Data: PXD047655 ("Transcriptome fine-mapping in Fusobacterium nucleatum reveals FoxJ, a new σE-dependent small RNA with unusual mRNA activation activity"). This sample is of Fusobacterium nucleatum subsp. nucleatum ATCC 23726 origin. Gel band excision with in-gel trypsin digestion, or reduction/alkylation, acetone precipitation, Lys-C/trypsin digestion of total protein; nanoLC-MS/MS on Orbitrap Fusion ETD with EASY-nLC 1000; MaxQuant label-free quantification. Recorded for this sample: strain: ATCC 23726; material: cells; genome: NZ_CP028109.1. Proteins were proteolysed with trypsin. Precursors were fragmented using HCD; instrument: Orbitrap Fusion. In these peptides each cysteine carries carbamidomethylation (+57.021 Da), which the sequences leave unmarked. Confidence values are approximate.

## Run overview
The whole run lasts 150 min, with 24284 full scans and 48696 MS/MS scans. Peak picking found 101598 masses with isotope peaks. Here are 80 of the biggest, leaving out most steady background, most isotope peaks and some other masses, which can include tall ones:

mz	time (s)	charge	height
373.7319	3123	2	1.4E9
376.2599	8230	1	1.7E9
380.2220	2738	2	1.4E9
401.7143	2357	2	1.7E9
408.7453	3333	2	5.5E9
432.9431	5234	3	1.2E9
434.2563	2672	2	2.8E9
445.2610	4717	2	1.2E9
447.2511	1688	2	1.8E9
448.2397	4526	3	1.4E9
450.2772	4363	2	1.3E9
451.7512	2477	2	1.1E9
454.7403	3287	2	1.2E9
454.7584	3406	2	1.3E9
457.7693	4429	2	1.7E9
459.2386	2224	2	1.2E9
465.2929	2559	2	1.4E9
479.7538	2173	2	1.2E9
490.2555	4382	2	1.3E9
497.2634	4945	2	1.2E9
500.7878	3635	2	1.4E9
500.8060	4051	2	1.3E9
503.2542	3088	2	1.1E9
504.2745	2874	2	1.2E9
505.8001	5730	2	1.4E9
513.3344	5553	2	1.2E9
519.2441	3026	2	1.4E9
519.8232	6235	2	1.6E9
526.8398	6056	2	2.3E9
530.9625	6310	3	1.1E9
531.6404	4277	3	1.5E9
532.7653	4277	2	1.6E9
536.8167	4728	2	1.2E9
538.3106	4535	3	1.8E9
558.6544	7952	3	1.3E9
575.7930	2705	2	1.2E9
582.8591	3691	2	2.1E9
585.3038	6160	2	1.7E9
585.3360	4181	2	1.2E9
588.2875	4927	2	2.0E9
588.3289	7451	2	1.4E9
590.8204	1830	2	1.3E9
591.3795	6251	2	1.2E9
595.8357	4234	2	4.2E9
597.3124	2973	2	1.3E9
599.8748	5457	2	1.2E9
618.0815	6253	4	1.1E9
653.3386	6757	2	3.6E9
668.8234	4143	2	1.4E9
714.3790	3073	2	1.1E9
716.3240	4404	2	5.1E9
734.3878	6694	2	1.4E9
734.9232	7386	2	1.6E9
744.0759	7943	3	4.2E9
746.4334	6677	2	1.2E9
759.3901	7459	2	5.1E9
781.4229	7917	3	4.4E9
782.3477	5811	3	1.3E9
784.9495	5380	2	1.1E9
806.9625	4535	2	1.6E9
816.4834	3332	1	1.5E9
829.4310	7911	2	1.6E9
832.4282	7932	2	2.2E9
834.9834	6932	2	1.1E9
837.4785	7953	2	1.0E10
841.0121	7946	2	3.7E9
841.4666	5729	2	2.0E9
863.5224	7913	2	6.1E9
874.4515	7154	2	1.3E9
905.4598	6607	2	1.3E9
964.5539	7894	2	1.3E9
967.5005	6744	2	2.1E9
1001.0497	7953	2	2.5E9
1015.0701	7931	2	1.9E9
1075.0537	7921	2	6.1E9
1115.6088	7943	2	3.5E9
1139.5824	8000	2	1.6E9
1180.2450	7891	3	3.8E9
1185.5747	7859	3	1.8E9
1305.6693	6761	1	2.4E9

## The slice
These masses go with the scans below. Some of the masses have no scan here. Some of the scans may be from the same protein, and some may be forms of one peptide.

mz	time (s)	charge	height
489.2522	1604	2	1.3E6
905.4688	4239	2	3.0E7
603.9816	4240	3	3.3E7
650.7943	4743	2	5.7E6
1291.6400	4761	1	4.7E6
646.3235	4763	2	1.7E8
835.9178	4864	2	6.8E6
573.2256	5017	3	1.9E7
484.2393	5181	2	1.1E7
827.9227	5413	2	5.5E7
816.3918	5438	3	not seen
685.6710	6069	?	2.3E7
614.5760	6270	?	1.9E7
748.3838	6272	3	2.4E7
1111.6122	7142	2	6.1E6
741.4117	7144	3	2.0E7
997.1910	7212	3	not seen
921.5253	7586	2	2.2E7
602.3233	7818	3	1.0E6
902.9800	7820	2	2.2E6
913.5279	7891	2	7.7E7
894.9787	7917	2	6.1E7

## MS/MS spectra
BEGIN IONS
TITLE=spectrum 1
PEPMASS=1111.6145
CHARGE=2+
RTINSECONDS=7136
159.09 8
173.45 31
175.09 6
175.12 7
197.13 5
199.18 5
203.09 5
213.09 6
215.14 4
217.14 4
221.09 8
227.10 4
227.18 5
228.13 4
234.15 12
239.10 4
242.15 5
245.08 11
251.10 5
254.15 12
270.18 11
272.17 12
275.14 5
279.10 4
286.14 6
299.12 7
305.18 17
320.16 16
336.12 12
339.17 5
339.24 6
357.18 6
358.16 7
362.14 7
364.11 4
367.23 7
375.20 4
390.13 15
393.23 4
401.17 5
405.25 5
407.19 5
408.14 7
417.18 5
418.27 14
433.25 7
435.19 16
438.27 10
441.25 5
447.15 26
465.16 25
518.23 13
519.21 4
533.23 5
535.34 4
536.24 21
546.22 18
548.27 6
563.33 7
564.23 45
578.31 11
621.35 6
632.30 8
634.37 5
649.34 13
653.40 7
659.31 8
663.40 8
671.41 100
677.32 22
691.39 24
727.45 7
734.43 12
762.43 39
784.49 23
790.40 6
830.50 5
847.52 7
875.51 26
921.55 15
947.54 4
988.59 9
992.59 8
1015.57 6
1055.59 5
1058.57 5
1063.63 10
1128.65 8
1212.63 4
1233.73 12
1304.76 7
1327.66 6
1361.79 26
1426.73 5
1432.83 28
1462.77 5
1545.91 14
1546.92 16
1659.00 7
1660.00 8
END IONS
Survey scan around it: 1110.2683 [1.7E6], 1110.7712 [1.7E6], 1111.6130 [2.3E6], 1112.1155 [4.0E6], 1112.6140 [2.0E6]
Top candidate: EDYGVIIAGAGLAAHLPGVIASK
Conf.: 0.99
From: N5-carboxyaminoimidazole ribonucleotide mutase (purE, D5RA31)
Fragment matches: int. II-CO = 199.18 | int. YG = 221.09 | int. II = 227.18 | y2 = 234.15 | int. IAG = 242.15 | b2 = 245.08 | int. DY-CO = 251.10 | int. PGV = 254.15 | int. GVI = 270.18 | int. DY = 279.10 | y3 = 305.18 | int. YGV = 320.16 | int. DYG = 336.12 | int. LPGV = 367.23 | b3-H2O = 390.13 | int. LAAH = 393.23 | b3 = 408.14 | y4 = 418.27 | int. YGVI = 433.25 | int. DYGV = 435.19 | int. PGVIA = 438.27 | b4-H2O = 447.15 | b4 = 465.16 | a5 = 536.24 | b5-H2O = 546.22 | b5 = 564.23 | y7-H2O = 653.40 | b6-H2O = 659.31 | y7 = 671.41 | b6 = 677.32 | y8 = 784.49 | b7 = 790.40 | y9 = 921.55 | y10 = 992.59 | y11 = 1063.63 | b13-H2O = 1212.63 | y13 = 1233.73 | y14 = 1304.76 | y15 = 1361.79 | y16 = 1432.83 | y17 = 1545.91 | y17 isotope = 1546.92 | y18 = 1659.00 | y18 isotope = 1660.00

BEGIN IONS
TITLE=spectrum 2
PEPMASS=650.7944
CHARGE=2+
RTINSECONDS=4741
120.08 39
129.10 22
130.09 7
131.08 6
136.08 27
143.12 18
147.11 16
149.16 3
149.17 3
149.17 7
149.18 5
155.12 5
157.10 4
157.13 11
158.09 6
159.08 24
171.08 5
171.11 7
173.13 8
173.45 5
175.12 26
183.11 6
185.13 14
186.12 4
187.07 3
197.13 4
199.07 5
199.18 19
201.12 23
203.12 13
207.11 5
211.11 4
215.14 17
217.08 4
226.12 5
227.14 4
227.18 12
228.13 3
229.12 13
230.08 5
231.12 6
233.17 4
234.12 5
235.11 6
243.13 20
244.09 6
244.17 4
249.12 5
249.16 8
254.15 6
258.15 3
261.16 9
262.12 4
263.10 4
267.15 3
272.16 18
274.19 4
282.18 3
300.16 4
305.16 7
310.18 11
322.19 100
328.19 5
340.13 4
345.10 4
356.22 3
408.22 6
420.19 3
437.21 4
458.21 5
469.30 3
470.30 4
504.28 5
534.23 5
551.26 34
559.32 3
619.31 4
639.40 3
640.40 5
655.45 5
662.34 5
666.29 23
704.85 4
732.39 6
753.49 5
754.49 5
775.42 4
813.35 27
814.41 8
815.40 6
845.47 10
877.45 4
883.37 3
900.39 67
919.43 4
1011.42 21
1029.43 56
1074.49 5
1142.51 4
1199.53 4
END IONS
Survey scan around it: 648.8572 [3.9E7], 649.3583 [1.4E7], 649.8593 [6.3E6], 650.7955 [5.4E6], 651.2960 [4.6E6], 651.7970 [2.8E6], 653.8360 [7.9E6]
Top candidate: TGIESFDNDFR
Conf.: 0.99
From: Radical SAM protein (HMPREF0397_1247, D5RDG2)
Fragment matches: imm. F = 120.08 | a2 = 131.08 | int. GI-CO = 143.12 | y1-NH3 = 158.09 | b2 = 159.08 | int. GI = 171.11 | y1 = 175.12 | int. ES-H2O = 199.07 | int. SF-CO = 207.11 | int. IE-CO = 215.14 | int. ES = 217.08 | int. DN = 230.08 | int. SF = 235.11 | int. IE = 243.13 | a3 = 244.17 | b3-H2O = 254.15 | int. FD = 263.10 | b3 = 272.16 | int. GIE = 300.16 | y2-NH3 = 305.16 | y2 = 322.19 | int. DND = 345.10 | y3-NH3 = 420.19 | y3 = 437.21 | y4-NH3 = 534.23 | y4 = 551.26 | y5 = 666.29 | y6 = 813.35 | y7-NH3 = 883.37 | y7 = 900.39 | y8-H2O = 1011.42 | y8 = 1029.43 | y9 = 1142.51 | y10 = 1199.53
Probable co-eluting peptide: ENNVIIDISER, charge 2, m/z 651.34; its peaks: b2 = 244.09 | y4 = 504.28 | y5 = 619.31 | y6 = 732.39 | y7 = 845.47

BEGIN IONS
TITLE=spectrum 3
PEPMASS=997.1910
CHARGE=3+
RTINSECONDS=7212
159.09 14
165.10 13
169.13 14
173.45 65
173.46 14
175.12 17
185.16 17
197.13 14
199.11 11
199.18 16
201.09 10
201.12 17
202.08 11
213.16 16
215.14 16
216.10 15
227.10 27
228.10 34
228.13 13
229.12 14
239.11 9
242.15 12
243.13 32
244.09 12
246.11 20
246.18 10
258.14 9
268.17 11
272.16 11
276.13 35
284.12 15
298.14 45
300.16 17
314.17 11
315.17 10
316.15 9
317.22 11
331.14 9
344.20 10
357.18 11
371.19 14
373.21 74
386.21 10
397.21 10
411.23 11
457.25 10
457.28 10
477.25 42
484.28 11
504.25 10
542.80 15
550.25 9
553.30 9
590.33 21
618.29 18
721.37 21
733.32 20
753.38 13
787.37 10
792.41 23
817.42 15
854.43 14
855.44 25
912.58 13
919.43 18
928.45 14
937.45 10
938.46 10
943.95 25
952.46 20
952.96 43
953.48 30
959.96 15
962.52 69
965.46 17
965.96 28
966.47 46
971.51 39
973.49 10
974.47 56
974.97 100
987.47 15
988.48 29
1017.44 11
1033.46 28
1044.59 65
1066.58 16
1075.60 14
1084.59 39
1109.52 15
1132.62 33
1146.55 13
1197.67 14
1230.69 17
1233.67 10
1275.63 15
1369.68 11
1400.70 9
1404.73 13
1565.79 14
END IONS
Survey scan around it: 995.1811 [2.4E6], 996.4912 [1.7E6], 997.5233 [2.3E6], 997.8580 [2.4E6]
Top candidate: EGLIDKDTVIIEATSGNTGIGLAMICAVK
Conf.: 0.99
From: cysteine synthase (cysK, D5RBE8)
Fragment matches: int. TSG-H2O = 228.10 | int. GIG = 228.13 | int. GLA = 242.15 | int. TSG = 246.11 | y2 = 246.18 | a3 = 272.16 | int. DTV-H2O = 298.14 | b3 = 300.16 | int. IEA = 314.17 | int. DTV = 316.15 | y3 = 317.22 | int. CAV = 331.14 | y4 = 477.25 | b10++ = 542.80 | y5 = 590.33 | y6 = 721.37 | b7-H2O = 753.38 | y7 = 792.41 | b8-H2O = 854.43 | y9 = 962.52 | b9 = 971.51 | b10-H2O = 1066.58 | y10 = 1075.60 | b10 = 1084.59 | y11 = 1132.62 | b11 = 1197.67 | y12 = 1233.67 | y14 = 1404.73

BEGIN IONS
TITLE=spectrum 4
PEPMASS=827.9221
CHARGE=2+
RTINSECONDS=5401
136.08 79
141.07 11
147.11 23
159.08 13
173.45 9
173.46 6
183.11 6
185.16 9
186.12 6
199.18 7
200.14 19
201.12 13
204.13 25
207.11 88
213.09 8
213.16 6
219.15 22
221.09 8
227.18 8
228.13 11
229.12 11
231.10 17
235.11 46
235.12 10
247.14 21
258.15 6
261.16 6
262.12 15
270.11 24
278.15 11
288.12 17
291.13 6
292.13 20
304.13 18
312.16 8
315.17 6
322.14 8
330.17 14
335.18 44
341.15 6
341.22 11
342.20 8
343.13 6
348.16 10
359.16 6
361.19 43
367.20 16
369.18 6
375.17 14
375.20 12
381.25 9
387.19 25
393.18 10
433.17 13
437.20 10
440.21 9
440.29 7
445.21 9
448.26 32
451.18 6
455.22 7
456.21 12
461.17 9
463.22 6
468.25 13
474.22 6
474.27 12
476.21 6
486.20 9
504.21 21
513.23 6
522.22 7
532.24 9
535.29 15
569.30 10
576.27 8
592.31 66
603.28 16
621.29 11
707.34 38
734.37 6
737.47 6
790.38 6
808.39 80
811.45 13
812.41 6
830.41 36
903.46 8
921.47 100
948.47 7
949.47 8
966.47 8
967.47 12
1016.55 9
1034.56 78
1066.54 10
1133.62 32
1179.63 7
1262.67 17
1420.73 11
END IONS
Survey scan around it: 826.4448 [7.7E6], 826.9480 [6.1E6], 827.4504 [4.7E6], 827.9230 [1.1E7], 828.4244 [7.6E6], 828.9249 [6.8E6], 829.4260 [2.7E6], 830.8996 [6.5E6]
Top candidate: AYGTEVILTDGSLGMK
Conf.: 0.99
From: cysteine synthase (cysK, D5RBE8)
Fragment matches: imm. Y = 136.08 | int. GT-H2O = 141.07 | y1 = 147.11 | int. GT = 159.08 | int. SL-H2O = 183.11 | int. VI-CO = 185.16 | int. IL-CO = 199.18 | int. SL = 201.12 | a2 = 207.11 | int. TE-H2O = 213.09 | int. VI = 213.16 | int. YG = 221.09 | int. IL = 227.18 | int. EV = 229.12 | int. TE = 231.10 | b2 = 235.11 | int. GSL = 258.15 | int. GTE-H2O = 270.11 | y2 = 278.15 | int. GTE = 288.12 | b3 = 292.13 | int. YGT-H2O = 304.13 | int. TEV-H2O = 312.16 | int. GSLG = 315.17 | int. YGT = 322.14 | int. TEV = 330.17 | y3 = 335.18 | int. EVI = 342.20 | b4-H2O = 375.17 | int. GTEV = 387.19 | b4 = 393.18 | y4 = 448.26 | int. YGTE = 451.18 | b5-H2O = 504.21 | b5 = 522.22 | y5 = 535.29 | y6 = 592.31 | b6-H2O = 603.28 | b6 = 621.29 | y7 = 707.34 | b7 = 734.37 | y8-H2O = 790.38 | y8 = 808.39 | y9-H2O = 903.46 | y9 = 921.47 | y10-H2O = 1016.55 | y10 = 1034.56 | y11 = 1133.62 | y12 = 1262.67 | y14 = 1420.73
Probable co-eluting peptide: VFNLLVHPTYTYGK, charge 2, m/z 826.44; its peaks: y2 = 204.13 | b2 = 247.14 | b3 = 361.19 | y3 = 367.20 | y4 = 468.25 | b4 = 474.27 | y8 = 966.47

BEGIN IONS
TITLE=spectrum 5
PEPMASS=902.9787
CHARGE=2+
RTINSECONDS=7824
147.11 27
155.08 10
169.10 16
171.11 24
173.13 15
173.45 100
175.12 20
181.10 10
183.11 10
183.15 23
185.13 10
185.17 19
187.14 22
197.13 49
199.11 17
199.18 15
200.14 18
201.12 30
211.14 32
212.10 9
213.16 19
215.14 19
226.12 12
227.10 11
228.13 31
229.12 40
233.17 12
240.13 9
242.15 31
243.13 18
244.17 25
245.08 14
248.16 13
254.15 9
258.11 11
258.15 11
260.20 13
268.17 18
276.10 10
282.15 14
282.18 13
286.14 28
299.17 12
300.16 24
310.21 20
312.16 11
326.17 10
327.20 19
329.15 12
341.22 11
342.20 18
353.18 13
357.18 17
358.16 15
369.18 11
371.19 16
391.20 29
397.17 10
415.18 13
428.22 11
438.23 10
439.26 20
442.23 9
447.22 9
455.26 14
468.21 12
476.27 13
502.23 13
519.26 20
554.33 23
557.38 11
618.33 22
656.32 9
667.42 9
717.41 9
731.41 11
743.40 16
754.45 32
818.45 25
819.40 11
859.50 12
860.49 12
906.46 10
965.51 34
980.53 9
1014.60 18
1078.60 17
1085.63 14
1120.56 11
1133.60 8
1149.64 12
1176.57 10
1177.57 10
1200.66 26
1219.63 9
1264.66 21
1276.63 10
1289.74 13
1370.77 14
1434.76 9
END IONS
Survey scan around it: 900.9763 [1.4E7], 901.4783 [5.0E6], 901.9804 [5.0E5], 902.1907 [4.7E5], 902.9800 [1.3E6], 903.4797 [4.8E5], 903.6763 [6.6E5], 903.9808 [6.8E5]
Top candidate: AAVEGLDALFSIVQM(+15.99)PK
Conf.: 0.99
From: N5-carboxyaminoimidazole ribonucleotide mutase (purE, D5RA31)
Fragment matches: y1 = 147.11 | b3 = 242.15 | y2 = 244.17 | int. AVE-H2O = 282.15 | int. VEG = 286.14 | int. AVE = 300.16 | y3-CH4SO = 327.20 | int. IVQ = 341.22 | b4-H2O = 353.18 | int. AVEG = 357.18 | b4 = 371.19 | y3 = 391.20 | int. EGLD = 415.18 | b5 = 428.22 | int. DALF = 447.22 | y4-CH4SO = 455.26 | y4-NH3 = 502.23 | y4 = 519.26 | y5-CH4SO = 554.33 | y5 = 618.33 | b7 = 656.32 | y6-CH4SO = 667.42 | y6 = 731.41 | y7-CH4SO = 754.45 | y7 = 818.45 | y8 = 965.51 | y9-CH4SO = 1014.60 | y9 = 1078.60 | y10-CH4SO = 1085.63 | y10 = 1149.64 | y11-CH4SO = 1200.66 | y11 = 1264.66 | y13-CH4SO = 1370.77 | y13 = 1434.76

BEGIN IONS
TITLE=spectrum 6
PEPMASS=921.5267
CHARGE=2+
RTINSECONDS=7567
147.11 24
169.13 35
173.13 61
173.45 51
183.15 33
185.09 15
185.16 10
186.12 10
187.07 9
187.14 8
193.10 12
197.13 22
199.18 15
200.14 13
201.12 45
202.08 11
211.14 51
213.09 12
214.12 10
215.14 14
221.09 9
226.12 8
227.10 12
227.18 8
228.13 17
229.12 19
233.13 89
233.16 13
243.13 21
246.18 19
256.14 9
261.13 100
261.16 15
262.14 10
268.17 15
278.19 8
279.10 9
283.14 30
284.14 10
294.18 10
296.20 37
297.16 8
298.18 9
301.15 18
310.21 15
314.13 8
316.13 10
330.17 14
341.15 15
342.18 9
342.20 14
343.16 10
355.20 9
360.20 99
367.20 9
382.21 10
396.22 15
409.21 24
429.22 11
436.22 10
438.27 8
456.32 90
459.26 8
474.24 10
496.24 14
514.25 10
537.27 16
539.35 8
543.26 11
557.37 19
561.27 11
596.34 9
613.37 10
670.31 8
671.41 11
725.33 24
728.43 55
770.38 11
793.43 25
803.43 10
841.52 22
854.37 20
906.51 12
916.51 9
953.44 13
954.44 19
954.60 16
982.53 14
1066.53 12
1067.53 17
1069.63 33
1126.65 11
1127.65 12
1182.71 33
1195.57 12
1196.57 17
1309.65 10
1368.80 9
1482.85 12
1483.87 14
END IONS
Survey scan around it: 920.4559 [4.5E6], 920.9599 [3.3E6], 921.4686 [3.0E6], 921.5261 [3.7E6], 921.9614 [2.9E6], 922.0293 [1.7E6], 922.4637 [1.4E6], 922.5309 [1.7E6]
Top candidate: M(+15.99)LVNSVIDLIGNTPLVK
Conf.: 0.99
From: cysteine synthase (cysK, D5RBE8)
Fragment matches: y1 = 147.11 | b2-CH4SO = 197.13 | a2 = 233.13 | y2 = 246.18 | b2 = 261.13 | int. VNS-H2O = 283.14 | b3-CH4SO = 296.20 | int. VNS = 301.15 | int. PLV = 310.21 | b3-H2O = 342.18 | int. IDL = 342.20 | b3 = 360.20 | y4 = 456.32 | b4 = 474.24 | y5-H2O = 539.35 | b5-H2O = 543.26 | y5 = 557.37 | b5 = 561.27 | b6-CH4SO = 596.34 | y6 = 671.41 | y7 = 728.43 | y8 = 841.52 | y9 = 954.60 | y10 = 1069.63 | y11 = 1182.71 | y13 = 1368.80 | y14 = 1482.85 | y14 isotope = 1483.87

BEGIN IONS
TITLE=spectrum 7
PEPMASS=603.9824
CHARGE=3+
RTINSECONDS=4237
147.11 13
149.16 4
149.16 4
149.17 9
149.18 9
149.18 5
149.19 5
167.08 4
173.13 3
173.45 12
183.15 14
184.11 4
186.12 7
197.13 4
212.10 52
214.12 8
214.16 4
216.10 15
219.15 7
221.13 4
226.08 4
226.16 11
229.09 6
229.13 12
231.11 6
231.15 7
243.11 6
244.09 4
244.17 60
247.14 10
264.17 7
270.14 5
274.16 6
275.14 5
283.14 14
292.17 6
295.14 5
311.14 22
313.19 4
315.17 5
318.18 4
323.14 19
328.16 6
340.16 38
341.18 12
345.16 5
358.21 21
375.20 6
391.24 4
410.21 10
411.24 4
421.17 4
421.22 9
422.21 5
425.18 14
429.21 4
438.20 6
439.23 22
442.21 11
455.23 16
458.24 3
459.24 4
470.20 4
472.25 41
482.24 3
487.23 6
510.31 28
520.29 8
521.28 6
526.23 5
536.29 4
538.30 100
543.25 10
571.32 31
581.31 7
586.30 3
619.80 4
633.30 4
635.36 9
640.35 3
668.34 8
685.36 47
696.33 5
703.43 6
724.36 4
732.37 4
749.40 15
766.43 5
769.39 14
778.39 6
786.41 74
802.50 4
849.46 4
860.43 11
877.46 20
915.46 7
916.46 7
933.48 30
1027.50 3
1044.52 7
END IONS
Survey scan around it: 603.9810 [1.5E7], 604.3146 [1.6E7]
Top candidate: KYFVPNQFTNVNNPK
Conf.: 0.99
From: cysteine synthase (cysK, D5RBE8)
Fragment matches: y1 = 147.11 | int. PN-CO = 184.11 | int. NV-CO = 186.12 | int. VP = 197.13 | int. PN = 212.10 | int. NV = 214.12 | int. TN = 216.10 | int. FV-CO = 219.15 | y2-H2O = 226.16 | int. NN = 229.09 | int. NQ = 243.11 | y2 = 244.17 | int. FV = 247.14 | a2 = 264.17 | b2-H2O = 274.16 | b2-NH3 = 275.14 | int. YF-CO = 283.14 | b2 = 292.17 | int. YF = 311.14 | int. TNV = 315.17 | b5++ = 318.18 | int. NVN = 328.16 | int. PNQ = 340.16 | y3-NH3 = 341.18 | y3 = 358.21 | b6++ = 375.20 | int. YFV = 410.21 | a3 = 411.24 | b3-H2O = 421.22 | b3-NH3 = 422.21 | int. TNVN = 429.21 | b3 = 439.23 | int. NVNN = 442.21 | y4-NH3 = 455.23 | y8-H2O++ = 458.24 | y4 = 472.25 | int. PNQF = 487.23 | a4 = 510.31 | b4-H2O = 520.29 | b4-NH3 = 521.28 | b4 = 538.30 | y5 = 571.32 | b5 = 635.36 | y6-NH3 = 668.34 | y6 = 685.36 | b6-NH3 = 732.37 | b6 = 749.40 | y7-NH3 = 769.39 | y7 = 786.41 | a7 = 849.46 | b7-NH3 = 860.43 | b7 = 877.46 | y8-H2O = 915.46 | y8-NH3 = 916.46 | y8 = 933.48 | y9-NH3 = 1044.52

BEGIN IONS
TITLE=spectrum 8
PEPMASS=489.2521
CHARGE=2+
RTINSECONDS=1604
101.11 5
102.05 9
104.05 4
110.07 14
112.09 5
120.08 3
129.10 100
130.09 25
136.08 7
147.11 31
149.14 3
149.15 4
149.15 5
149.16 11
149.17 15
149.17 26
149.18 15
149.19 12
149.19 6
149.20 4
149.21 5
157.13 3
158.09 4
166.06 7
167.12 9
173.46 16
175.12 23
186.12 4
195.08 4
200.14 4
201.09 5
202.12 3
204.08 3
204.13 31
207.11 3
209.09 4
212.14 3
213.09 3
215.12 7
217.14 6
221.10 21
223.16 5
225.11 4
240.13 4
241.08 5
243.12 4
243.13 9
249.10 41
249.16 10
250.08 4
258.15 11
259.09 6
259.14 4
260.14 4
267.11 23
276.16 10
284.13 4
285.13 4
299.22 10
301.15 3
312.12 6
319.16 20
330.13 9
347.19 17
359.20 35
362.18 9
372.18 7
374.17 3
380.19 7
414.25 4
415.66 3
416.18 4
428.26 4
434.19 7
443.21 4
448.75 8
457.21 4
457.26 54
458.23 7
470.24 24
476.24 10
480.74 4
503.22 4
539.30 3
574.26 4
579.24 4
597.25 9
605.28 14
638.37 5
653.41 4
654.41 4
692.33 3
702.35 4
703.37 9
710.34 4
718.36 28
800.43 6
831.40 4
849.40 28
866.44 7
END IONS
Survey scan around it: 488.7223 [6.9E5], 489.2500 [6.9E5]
Top candidate: KMIEEAEK
Conf.: 0.99
From: cysteine synthase (cysK, D5RBE8)
Fragment matches: a1 = 101.11 | imm. E = 102.05 | imm. M = 104.05 | y1-H2O = 129.10 | y1-NH3 = 130.09 | y1 = 147.11 | b2-NH3 = 243.12 | y2-H2O = 258.15 | b2 = 260.14 | y2 = 276.16 | int. EEA-H2O = 312.12 | int. EEA = 330.13 | y3 = 347.19 | int. IEE = 372.18 | int. MIE = 374.17 | int. IEEA = 443.21 | y4-H2O = 458.23 | y4 = 476.24 | prec-NH3++ = 480.74 | int. MIEE = 503.22 | y5 = 605.28 | b6 = 702.35 | y6 = 718.36 | b7 = 831.40 | y7 = 849.40

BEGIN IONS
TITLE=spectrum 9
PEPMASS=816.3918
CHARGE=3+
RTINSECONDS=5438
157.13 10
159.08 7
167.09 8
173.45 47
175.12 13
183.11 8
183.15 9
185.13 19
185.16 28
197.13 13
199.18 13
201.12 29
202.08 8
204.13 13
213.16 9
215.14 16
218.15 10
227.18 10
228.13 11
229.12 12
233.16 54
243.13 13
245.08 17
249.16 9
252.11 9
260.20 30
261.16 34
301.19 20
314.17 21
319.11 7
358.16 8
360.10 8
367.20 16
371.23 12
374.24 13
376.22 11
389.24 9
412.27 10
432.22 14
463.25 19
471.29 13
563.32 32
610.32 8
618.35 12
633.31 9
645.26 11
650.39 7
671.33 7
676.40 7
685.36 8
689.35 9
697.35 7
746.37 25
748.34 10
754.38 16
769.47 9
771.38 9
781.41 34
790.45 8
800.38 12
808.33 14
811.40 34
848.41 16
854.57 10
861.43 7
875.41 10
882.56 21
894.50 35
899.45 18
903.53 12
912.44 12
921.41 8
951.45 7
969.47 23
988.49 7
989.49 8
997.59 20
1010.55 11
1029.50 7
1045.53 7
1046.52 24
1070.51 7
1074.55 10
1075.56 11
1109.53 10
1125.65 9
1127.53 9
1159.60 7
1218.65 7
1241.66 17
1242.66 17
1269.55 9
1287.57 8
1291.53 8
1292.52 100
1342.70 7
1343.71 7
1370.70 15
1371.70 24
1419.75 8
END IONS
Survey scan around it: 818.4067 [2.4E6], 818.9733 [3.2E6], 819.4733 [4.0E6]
Top candidate: DLNN(+0.98)KVDVFICGTGTGGSFSGTAK at M+1
Conf.: 0.50
Alternatives: DLN(+0.98)NKVDVFICGTGTGGSFSGTAK at M+1, probability 0.40
From: cysteine synthase (cysK, D5RBE8)
Fragment matches, taking the likeliest candidate: a2 = 201.12 | int. GGS = 202.08 | y2 = 218.15 | b2 = 229.12 | y3-H2O = 301.19 | int. VDV = 314.17 | int. CGT = 319.11 | y4 = 376.22 | y5 = 463.25 | y6 = 610.32 | b6 = 685.36 | y7 = 697.35 | y8 = 754.38 | b7 = 800.38 | y9 = 811.40 | b17++ = 875.41 | b8 = 899.45 | y10 = 912.44 | y11-H2O = 951.45 | y11 = 969.47 | b9-NH3 = 1029.50 | b9 = 1046.52 | y12 = 1070.51 | y22++ = 1109.53 | y13 = 1127.53 | b10 = 1159.60 | y14-H2O = 1269.55 | y14 = 1287.57

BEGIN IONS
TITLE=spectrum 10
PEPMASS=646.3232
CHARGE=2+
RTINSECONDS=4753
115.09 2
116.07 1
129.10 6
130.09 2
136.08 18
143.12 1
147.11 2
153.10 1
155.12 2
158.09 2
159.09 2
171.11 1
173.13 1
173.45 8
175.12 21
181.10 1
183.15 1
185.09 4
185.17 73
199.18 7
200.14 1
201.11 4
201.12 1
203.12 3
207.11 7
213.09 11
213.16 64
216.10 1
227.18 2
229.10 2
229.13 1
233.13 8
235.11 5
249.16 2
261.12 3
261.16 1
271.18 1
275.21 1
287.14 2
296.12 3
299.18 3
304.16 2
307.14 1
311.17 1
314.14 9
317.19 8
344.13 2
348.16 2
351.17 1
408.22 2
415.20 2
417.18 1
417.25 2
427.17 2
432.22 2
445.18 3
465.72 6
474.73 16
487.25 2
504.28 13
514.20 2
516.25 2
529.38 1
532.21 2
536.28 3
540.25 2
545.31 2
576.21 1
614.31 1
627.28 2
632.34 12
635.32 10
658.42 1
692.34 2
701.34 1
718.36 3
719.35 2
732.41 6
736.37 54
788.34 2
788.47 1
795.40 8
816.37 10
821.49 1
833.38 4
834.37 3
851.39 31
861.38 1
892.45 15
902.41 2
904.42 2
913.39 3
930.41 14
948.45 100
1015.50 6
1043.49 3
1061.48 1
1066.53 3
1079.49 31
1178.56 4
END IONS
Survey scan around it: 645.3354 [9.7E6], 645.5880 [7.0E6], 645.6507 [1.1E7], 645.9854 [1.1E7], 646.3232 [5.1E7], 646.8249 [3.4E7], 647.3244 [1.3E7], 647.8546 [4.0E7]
Top candidate: IVMPDTMSIER
Conf.: 0.99
From: cysteine synthase (cysK, D5RBE8)
Fragment matches: y1-NH3 = 158.09 | int. SI-CO = 173.13 | y1 = 175.12 | int. PD-CO = 185.09 | a2 = 185.17 | int. MP-CO = 201.11 | int. SI = 201.12 | int. PD = 213.09 | b2 = 213.16 | int. MP = 229.10 | y2-NH3 = 287.14 | int. PDT-H2O = 296.12 | y2 = 304.16 | int. PDT = 314.14 | int. MPD = 344.13 | y3 = 417.25 | int. MPDT = 445.18 | y8-H2O++ = 465.72 | y8++ = 474.73 | y4-NH3 = 487.25 | y4 = 504.28 | int. PDTMS = 532.21 | y9++ = 540.25 | y5 = 635.32 | y6-H2O = 718.36 | y6 = 736.37 | y7-H2O = 833.38 | y7-NH3 = 834.37 | y7 = 851.39 | y8 = 948.45 | y9-H2O = 1061.48 | y9 = 1079.49 | y10 = 1178.56

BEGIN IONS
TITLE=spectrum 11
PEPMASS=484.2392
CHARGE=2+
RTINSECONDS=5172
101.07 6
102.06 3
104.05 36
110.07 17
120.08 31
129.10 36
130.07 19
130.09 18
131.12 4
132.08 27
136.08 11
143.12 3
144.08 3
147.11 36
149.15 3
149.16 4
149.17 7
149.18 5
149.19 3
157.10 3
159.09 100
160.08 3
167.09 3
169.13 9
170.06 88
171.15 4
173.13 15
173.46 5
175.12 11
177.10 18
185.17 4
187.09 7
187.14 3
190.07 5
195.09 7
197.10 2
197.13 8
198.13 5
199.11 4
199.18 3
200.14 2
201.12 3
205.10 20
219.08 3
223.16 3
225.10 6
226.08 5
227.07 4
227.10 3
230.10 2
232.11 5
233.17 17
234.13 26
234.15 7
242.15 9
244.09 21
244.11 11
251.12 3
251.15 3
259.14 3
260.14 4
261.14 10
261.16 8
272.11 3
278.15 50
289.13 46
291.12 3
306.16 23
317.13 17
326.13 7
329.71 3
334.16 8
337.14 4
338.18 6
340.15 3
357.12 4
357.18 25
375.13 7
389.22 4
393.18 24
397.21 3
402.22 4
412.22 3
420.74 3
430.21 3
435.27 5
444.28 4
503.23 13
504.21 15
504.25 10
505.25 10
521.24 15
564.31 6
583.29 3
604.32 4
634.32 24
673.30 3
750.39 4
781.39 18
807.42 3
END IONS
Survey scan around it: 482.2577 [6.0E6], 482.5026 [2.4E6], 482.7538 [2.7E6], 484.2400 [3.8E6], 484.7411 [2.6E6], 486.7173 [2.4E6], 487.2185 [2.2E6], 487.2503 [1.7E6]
Top candidate: WFIQDMK
Conf.: 0.99
From: Radical SAM protein (HMPREF0397_1247, D5RDG2)
Fragment matches: imm. Q = 101.07 | imm. M = 104.05 | imm. F = 120.08 | y1-H2O = 129.10 | y1-NH3 = 130.09 | y1 = 147.11 | imm. W = 159.09 | y2-H2O = 260.14 | y2 = 278.15 | a2 = 306.16 | b2 = 334.16 | int. IQD = 357.18 | int. QDM = 375.13 | int. FIQ = 389.22 | y3 = 393.18 | y4-H2O = 503.23 | y4-NH3 = 504.21 | int. FIQD = 504.25 | y4 = 521.24 | y5 = 634.32 | b5-NH3 = 673.30 | y6 = 781.39

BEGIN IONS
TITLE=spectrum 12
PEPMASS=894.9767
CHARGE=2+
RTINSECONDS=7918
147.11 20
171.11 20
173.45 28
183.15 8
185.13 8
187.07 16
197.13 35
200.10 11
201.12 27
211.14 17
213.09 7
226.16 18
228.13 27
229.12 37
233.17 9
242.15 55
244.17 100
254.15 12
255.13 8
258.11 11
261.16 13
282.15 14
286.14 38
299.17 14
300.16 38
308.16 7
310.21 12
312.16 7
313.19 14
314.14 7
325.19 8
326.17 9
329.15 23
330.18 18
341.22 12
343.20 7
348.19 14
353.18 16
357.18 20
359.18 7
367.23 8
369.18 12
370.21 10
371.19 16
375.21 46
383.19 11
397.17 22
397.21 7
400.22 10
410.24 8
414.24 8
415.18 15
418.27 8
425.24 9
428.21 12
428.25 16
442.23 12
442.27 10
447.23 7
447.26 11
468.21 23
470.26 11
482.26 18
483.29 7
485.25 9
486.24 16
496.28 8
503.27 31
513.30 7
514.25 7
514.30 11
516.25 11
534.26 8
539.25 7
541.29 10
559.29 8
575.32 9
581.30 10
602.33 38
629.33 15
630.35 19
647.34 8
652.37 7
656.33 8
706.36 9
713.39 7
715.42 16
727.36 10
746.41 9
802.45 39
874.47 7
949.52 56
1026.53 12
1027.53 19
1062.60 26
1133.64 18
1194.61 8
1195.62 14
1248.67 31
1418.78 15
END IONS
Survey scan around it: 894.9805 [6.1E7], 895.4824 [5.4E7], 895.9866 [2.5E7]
Against scan 5, the neutral mass is about 16.00 Da lighter. Shared peaks include scan 5's b3, b4, b5, b7, y1 and y2. Shifted by that mass: scan 5's y3 to 375.21, y4 to 503.27, y5 to 602.33, y6 to 715.42, y7 to 802.45.
Top candidate: AAVEGLDALFSIVQMPK
Conf.: 0.90
From: N5-carboxyaminoimidazole ribonucleotide mutase (purE, D5RA31)
Fragment matches: y1 = 147.11 | y2-H2O = 226.16 | b3 = 242.15 | y2 = 244.17 | int. AVE-H2O = 282.15 | int. VEG = 286.14 | int. AVE = 300.16 | int. LFS-H2O = 330.18 | int. IVQ = 341.22 | a4 = 343.20 | int. LFS = 348.19 | b4-H2O = 353.18 | int. AVEG = 357.18 | int. VQM = 359.18 | b4 = 371.19 | y3 = 375.21 | a5 = 400.22 | int. EGLD = 415.18 | b5 = 428.21 | int. SIVQ = 428.25 | int. DALF = 447.23 | int. FSIV = 447.26 | y4-H2O = 485.25 | y4-NH3 = 486.24 | y4 = 503.27 | a6 = 513.30 | b6 = 541.29 | y5 = 602.33 | b7 = 656.33 | y6 = 715.42 | b8 = 727.36 | y7 = 802.45 | y8 = 949.52 | y9 = 1062.60 | y10 = 1133.64 | y11 = 1248.67 | y13 = 1418.78

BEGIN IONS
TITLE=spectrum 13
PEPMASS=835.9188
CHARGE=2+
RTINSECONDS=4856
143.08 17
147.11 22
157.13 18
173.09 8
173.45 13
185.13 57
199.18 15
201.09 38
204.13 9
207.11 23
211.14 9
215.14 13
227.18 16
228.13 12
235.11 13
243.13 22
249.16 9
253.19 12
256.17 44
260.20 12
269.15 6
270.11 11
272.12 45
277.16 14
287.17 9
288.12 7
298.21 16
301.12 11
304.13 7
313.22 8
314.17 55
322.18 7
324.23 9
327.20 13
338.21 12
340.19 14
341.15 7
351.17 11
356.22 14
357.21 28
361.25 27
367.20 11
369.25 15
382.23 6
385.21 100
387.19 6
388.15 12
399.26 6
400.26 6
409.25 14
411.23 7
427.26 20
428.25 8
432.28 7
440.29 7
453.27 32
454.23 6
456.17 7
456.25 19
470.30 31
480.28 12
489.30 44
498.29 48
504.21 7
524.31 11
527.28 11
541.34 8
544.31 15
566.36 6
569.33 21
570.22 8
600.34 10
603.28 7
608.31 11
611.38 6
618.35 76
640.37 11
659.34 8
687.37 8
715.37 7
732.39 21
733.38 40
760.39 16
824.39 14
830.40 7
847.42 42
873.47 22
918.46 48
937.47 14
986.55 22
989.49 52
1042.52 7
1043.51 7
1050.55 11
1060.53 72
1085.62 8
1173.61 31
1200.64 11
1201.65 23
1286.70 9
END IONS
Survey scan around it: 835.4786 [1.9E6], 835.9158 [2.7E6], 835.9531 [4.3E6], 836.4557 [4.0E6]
Compared with scan 4, the neutral mass is about 15.99 Da heavier. The peaks in common include that scan's b2 and y1. Moved by the same mass: that scan's y3 to 351.17, y6 to 608.31, y8 to 824.39, y9 to 937.47, y10 to 1050.55.
Top candidate: AYGTEVILTDGSLGM(+15.99)K
Conf.: 0.90
From: cysteine synthase (cysK, D5RBE8)
Fragment matches: y1 = 147.11 | a2 = 207.11 | b2 = 235.11 | y3-CH4SO = 287.17 | y3 = 351.17 | y4-CH4SO = 400.26 | b5-H2O = 504.21 | y6-CH4SO = 544.31 | b6-H2O = 603.28 | y6 = 608.31 | y7-CH4SO = 659.34 | y8-CH4SO = 760.39 | y8 = 824.39 | y9-CH4SO = 873.47 | y9 = 937.47 | y10-CH4SO = 986.55 | y10 = 1050.55 | y11-CH4SO = 1085.62

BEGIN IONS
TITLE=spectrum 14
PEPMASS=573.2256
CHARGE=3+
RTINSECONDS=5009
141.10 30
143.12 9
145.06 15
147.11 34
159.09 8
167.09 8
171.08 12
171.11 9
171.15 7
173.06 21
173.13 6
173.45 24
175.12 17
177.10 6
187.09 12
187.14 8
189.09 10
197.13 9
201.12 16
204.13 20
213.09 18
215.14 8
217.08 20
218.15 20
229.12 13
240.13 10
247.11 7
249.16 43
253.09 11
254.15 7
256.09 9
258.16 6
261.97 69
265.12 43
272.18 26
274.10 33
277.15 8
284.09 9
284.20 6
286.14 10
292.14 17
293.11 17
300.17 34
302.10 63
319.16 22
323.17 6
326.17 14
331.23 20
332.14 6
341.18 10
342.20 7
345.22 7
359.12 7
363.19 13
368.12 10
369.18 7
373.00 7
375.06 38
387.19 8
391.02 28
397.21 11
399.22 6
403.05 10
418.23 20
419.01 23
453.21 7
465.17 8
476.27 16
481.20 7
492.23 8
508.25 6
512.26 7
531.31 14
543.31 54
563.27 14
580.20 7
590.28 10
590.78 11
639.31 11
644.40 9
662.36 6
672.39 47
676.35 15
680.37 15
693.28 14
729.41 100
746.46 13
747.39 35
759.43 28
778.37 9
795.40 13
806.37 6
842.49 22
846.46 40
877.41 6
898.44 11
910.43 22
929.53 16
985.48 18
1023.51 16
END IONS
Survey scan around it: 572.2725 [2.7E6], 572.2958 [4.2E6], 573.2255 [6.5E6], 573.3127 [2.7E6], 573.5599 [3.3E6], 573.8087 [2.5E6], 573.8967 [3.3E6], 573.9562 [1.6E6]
Top candidate: unidentified

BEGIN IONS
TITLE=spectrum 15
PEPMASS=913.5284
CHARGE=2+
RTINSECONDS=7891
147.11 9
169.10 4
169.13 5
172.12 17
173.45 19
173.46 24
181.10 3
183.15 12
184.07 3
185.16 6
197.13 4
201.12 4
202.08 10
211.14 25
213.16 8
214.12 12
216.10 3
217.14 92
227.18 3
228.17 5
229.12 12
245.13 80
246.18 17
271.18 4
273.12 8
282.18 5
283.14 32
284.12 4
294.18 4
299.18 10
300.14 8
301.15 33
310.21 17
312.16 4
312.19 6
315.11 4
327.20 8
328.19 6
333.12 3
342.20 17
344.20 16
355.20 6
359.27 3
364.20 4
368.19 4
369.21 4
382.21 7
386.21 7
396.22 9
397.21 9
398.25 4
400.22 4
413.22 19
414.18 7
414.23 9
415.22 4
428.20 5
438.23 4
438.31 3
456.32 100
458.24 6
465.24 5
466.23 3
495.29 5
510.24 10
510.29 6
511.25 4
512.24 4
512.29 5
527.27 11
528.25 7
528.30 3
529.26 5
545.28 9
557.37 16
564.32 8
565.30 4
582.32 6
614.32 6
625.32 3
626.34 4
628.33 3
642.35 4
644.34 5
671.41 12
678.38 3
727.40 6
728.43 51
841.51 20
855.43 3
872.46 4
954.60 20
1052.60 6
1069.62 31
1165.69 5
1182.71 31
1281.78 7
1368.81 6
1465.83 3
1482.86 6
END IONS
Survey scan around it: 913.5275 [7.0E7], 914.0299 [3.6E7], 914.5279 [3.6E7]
Compared with scan 6, this peptide measures about 16.00 Da lighter. Shared peaks include that scan's y6, y7, y8, y9, y10, y11, y13 and y14. Shifted by that mass: that scan's b2 to 245.13, b3 to 344.20, b4 to 458.24, b5 to 545.28.
Top candidate: MLVNSVIDLIGNTPLVK
Conf.: 0.99
From: cysteine synthase (cysK, D5RBE8)
Fragment matches: y1 = 147.11 | int. PL-CO = 183.15 | int. NS-H2O = 184.07 | int. LV-CO = 185.16 | int. ID-CO = 201.12 | int. NS = 202.08 | int. PL = 211.14 | int. LV = 213.16 | int. VN = 214.12 | int. NT = 216.10 | a2 = 217.14 | int. LI = 227.18 | y2-H2O = 228.17 | int. ID = 229.12 | b2 = 245.13 | y2 = 246.18 | int. GNT = 273.12 | int. VNS-H2O = 283.14 | int. TPL-H2O = 294.18 | int. VNS = 301.15 | int. PLV = 310.21 | int. TPL = 312.19 | int. LVN = 327.20 | int. VID = 328.19 | int. IDL = 342.20 | b3 = 344.20 | y3 = 359.27 | int. IGNT = 386.21 | int. VNSV = 400.22 | int. LVNS = 414.23 | int. SVID = 415.22 | y4-H2O = 438.31 | y4 = 456.32 | b4 = 458.24 | b5-H2O = 527.27 | b5-NH3 = 528.25 | b5 = 545.28 | y5 = 557.37 | b6-H2O = 626.34 | b6 = 644.34 | y6 = 671.41 | y7 = 728.43 | y8 = 841.51 | b8-NH3 = 855.43 | b8 = 872.46 | y9 = 954.60 | y10-NH3 = 1052.60 | y10 = 1069.62 | y11-NH3 = 1165.69 | y11 = 1182.71 | y12 = 1281.78 | y13 = 1368.81 | y14-NH3 = 1465.83 | y14 = 1482.86

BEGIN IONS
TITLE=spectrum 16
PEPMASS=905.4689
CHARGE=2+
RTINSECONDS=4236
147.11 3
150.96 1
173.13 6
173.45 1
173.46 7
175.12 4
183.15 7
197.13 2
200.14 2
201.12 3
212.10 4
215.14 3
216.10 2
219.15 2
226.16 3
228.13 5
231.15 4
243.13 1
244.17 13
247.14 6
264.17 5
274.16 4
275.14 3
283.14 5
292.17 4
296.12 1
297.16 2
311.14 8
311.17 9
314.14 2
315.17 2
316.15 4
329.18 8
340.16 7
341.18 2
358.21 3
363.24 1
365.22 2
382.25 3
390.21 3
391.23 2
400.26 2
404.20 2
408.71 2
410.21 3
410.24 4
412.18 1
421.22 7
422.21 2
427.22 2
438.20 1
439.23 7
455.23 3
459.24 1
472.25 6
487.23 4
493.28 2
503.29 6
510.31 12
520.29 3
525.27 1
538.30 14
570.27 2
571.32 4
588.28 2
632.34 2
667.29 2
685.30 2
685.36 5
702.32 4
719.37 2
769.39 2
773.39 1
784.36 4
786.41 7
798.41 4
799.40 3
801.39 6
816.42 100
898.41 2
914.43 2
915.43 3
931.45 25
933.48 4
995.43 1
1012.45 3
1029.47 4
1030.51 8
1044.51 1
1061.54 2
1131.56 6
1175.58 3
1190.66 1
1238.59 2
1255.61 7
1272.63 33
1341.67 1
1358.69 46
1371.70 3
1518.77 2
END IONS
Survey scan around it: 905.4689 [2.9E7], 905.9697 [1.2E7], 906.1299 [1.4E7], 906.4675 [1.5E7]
The same neutral mass as scan 7, at another charge and at about the same time. Shared peaks include scan 7's y1, y2, y3, y4, y5, y6, y7 and y8.
Top candidate: KYFVPNQFTNVNNPK
Conf.: 0.99
From: cysteine synthase (cysK, D5RBE8)
Fragment matches: y1 = 147.11 | y2-H2O = 226.16 | y2 = 244.17 | a2 = 264.17 | b2-H2O = 274.16 | b2-NH3 = 275.14 | b2 = 292.17 | int. TNV-H2O = 297.16 | int. VPN = 311.17 | int. TNV = 315.17 | int. PNQ = 340.16 | y3-NH3 = 341.18 | y3 = 358.21 | int. YFV = 410.21 | b3-H2O = 421.22 | b3-NH3 = 422.21 | b3 = 439.23 | y4-NH3 = 455.23 | y4 = 472.25 | int. PNQF = 487.23 | a4 = 510.31 | b4-H2O = 520.29 | b4 = 538.30 | y5 = 571.32 | int. PNQFT = 588.28 | y6 = 685.36 | int. PNQFTN = 702.32 | y7-NH3 = 769.39 | y7 = 786.41 | y8 = 933.48 | y9-NH3 = 1044.51 | y9 = 1061.54 | y10 = 1175.58 | y11-NH3 = 1255.61 | y11 = 1272.63 | y12 = 1371.70 | y13 = 1518.77

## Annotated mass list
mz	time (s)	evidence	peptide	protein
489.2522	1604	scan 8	KMIEEAEK	cysK
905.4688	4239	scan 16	KYFVPNQFTNVNNPK	cysK
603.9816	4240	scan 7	KYFVPNQFTNVNNPK	cysK
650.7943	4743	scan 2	TGIESFDNDFR	Radical SAM protein (D5RDG2)
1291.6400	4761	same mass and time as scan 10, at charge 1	IVMPDTMSIER	cysK
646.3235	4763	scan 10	IVMPDTMSIER	cysK
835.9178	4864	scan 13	AYGTEVILTDGSLGM(+15.99)K	cysK
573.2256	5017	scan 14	not assigned	-
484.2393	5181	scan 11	WFIQDMK	Radical SAM protein (D5RDG2)
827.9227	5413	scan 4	AYGTEVILTDGSLGMK	cysK
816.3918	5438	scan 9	DLNN(+0.98)KVDVFICGTGTGGSFSGTAK at M+1 (uncertain)	cysK
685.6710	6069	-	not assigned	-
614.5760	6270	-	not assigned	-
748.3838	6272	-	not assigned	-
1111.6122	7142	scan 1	EDYGVIIAGAGLAAHLPGVIASK	purE
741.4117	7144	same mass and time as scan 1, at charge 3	EDYGVIIAGAGLAAHLPGVIASK	purE
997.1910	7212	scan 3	EGLIDKDTVIIEATSGNTGIGLAMICAVK	cysK
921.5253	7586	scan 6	M(+15.99)LVNSVIDLIGNTPLVK	cysK
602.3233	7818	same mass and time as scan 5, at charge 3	AAVEGLDALFSIVQM(+15.99)PK	purE
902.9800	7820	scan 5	AAVEGLDALFSIVQM(+15.99)PK	purE
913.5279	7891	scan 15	MLVNSVIDLIGNTPLVK	cysK
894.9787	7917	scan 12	AAVEGLDALFSIVQMPK	purE

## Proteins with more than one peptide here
- Scans 1, 5 and 12: 2 peptides of N5-carboxyaminoimidazole ribonucleotide mutase (purE, D5RA31). These scans cover residues 54-76 and 88-104 of its 157 residues.
- Scans 2 and 11: 2 peptides of Radical SAM protein (HMPREF0397_1247, D5RDG2). These scans cover residues 125-135 and 209-215 of its 237 residues.
- Scans 3, 4, 6, 7, 8, 9, 10, 13, 15 and 16: 7 peptides of cysteine synthase (cysK, D5RBE8). These scans cover residues 1-17, 48-84, 90-100, 106-121, 136-150 and 163-186 of its 306 residues.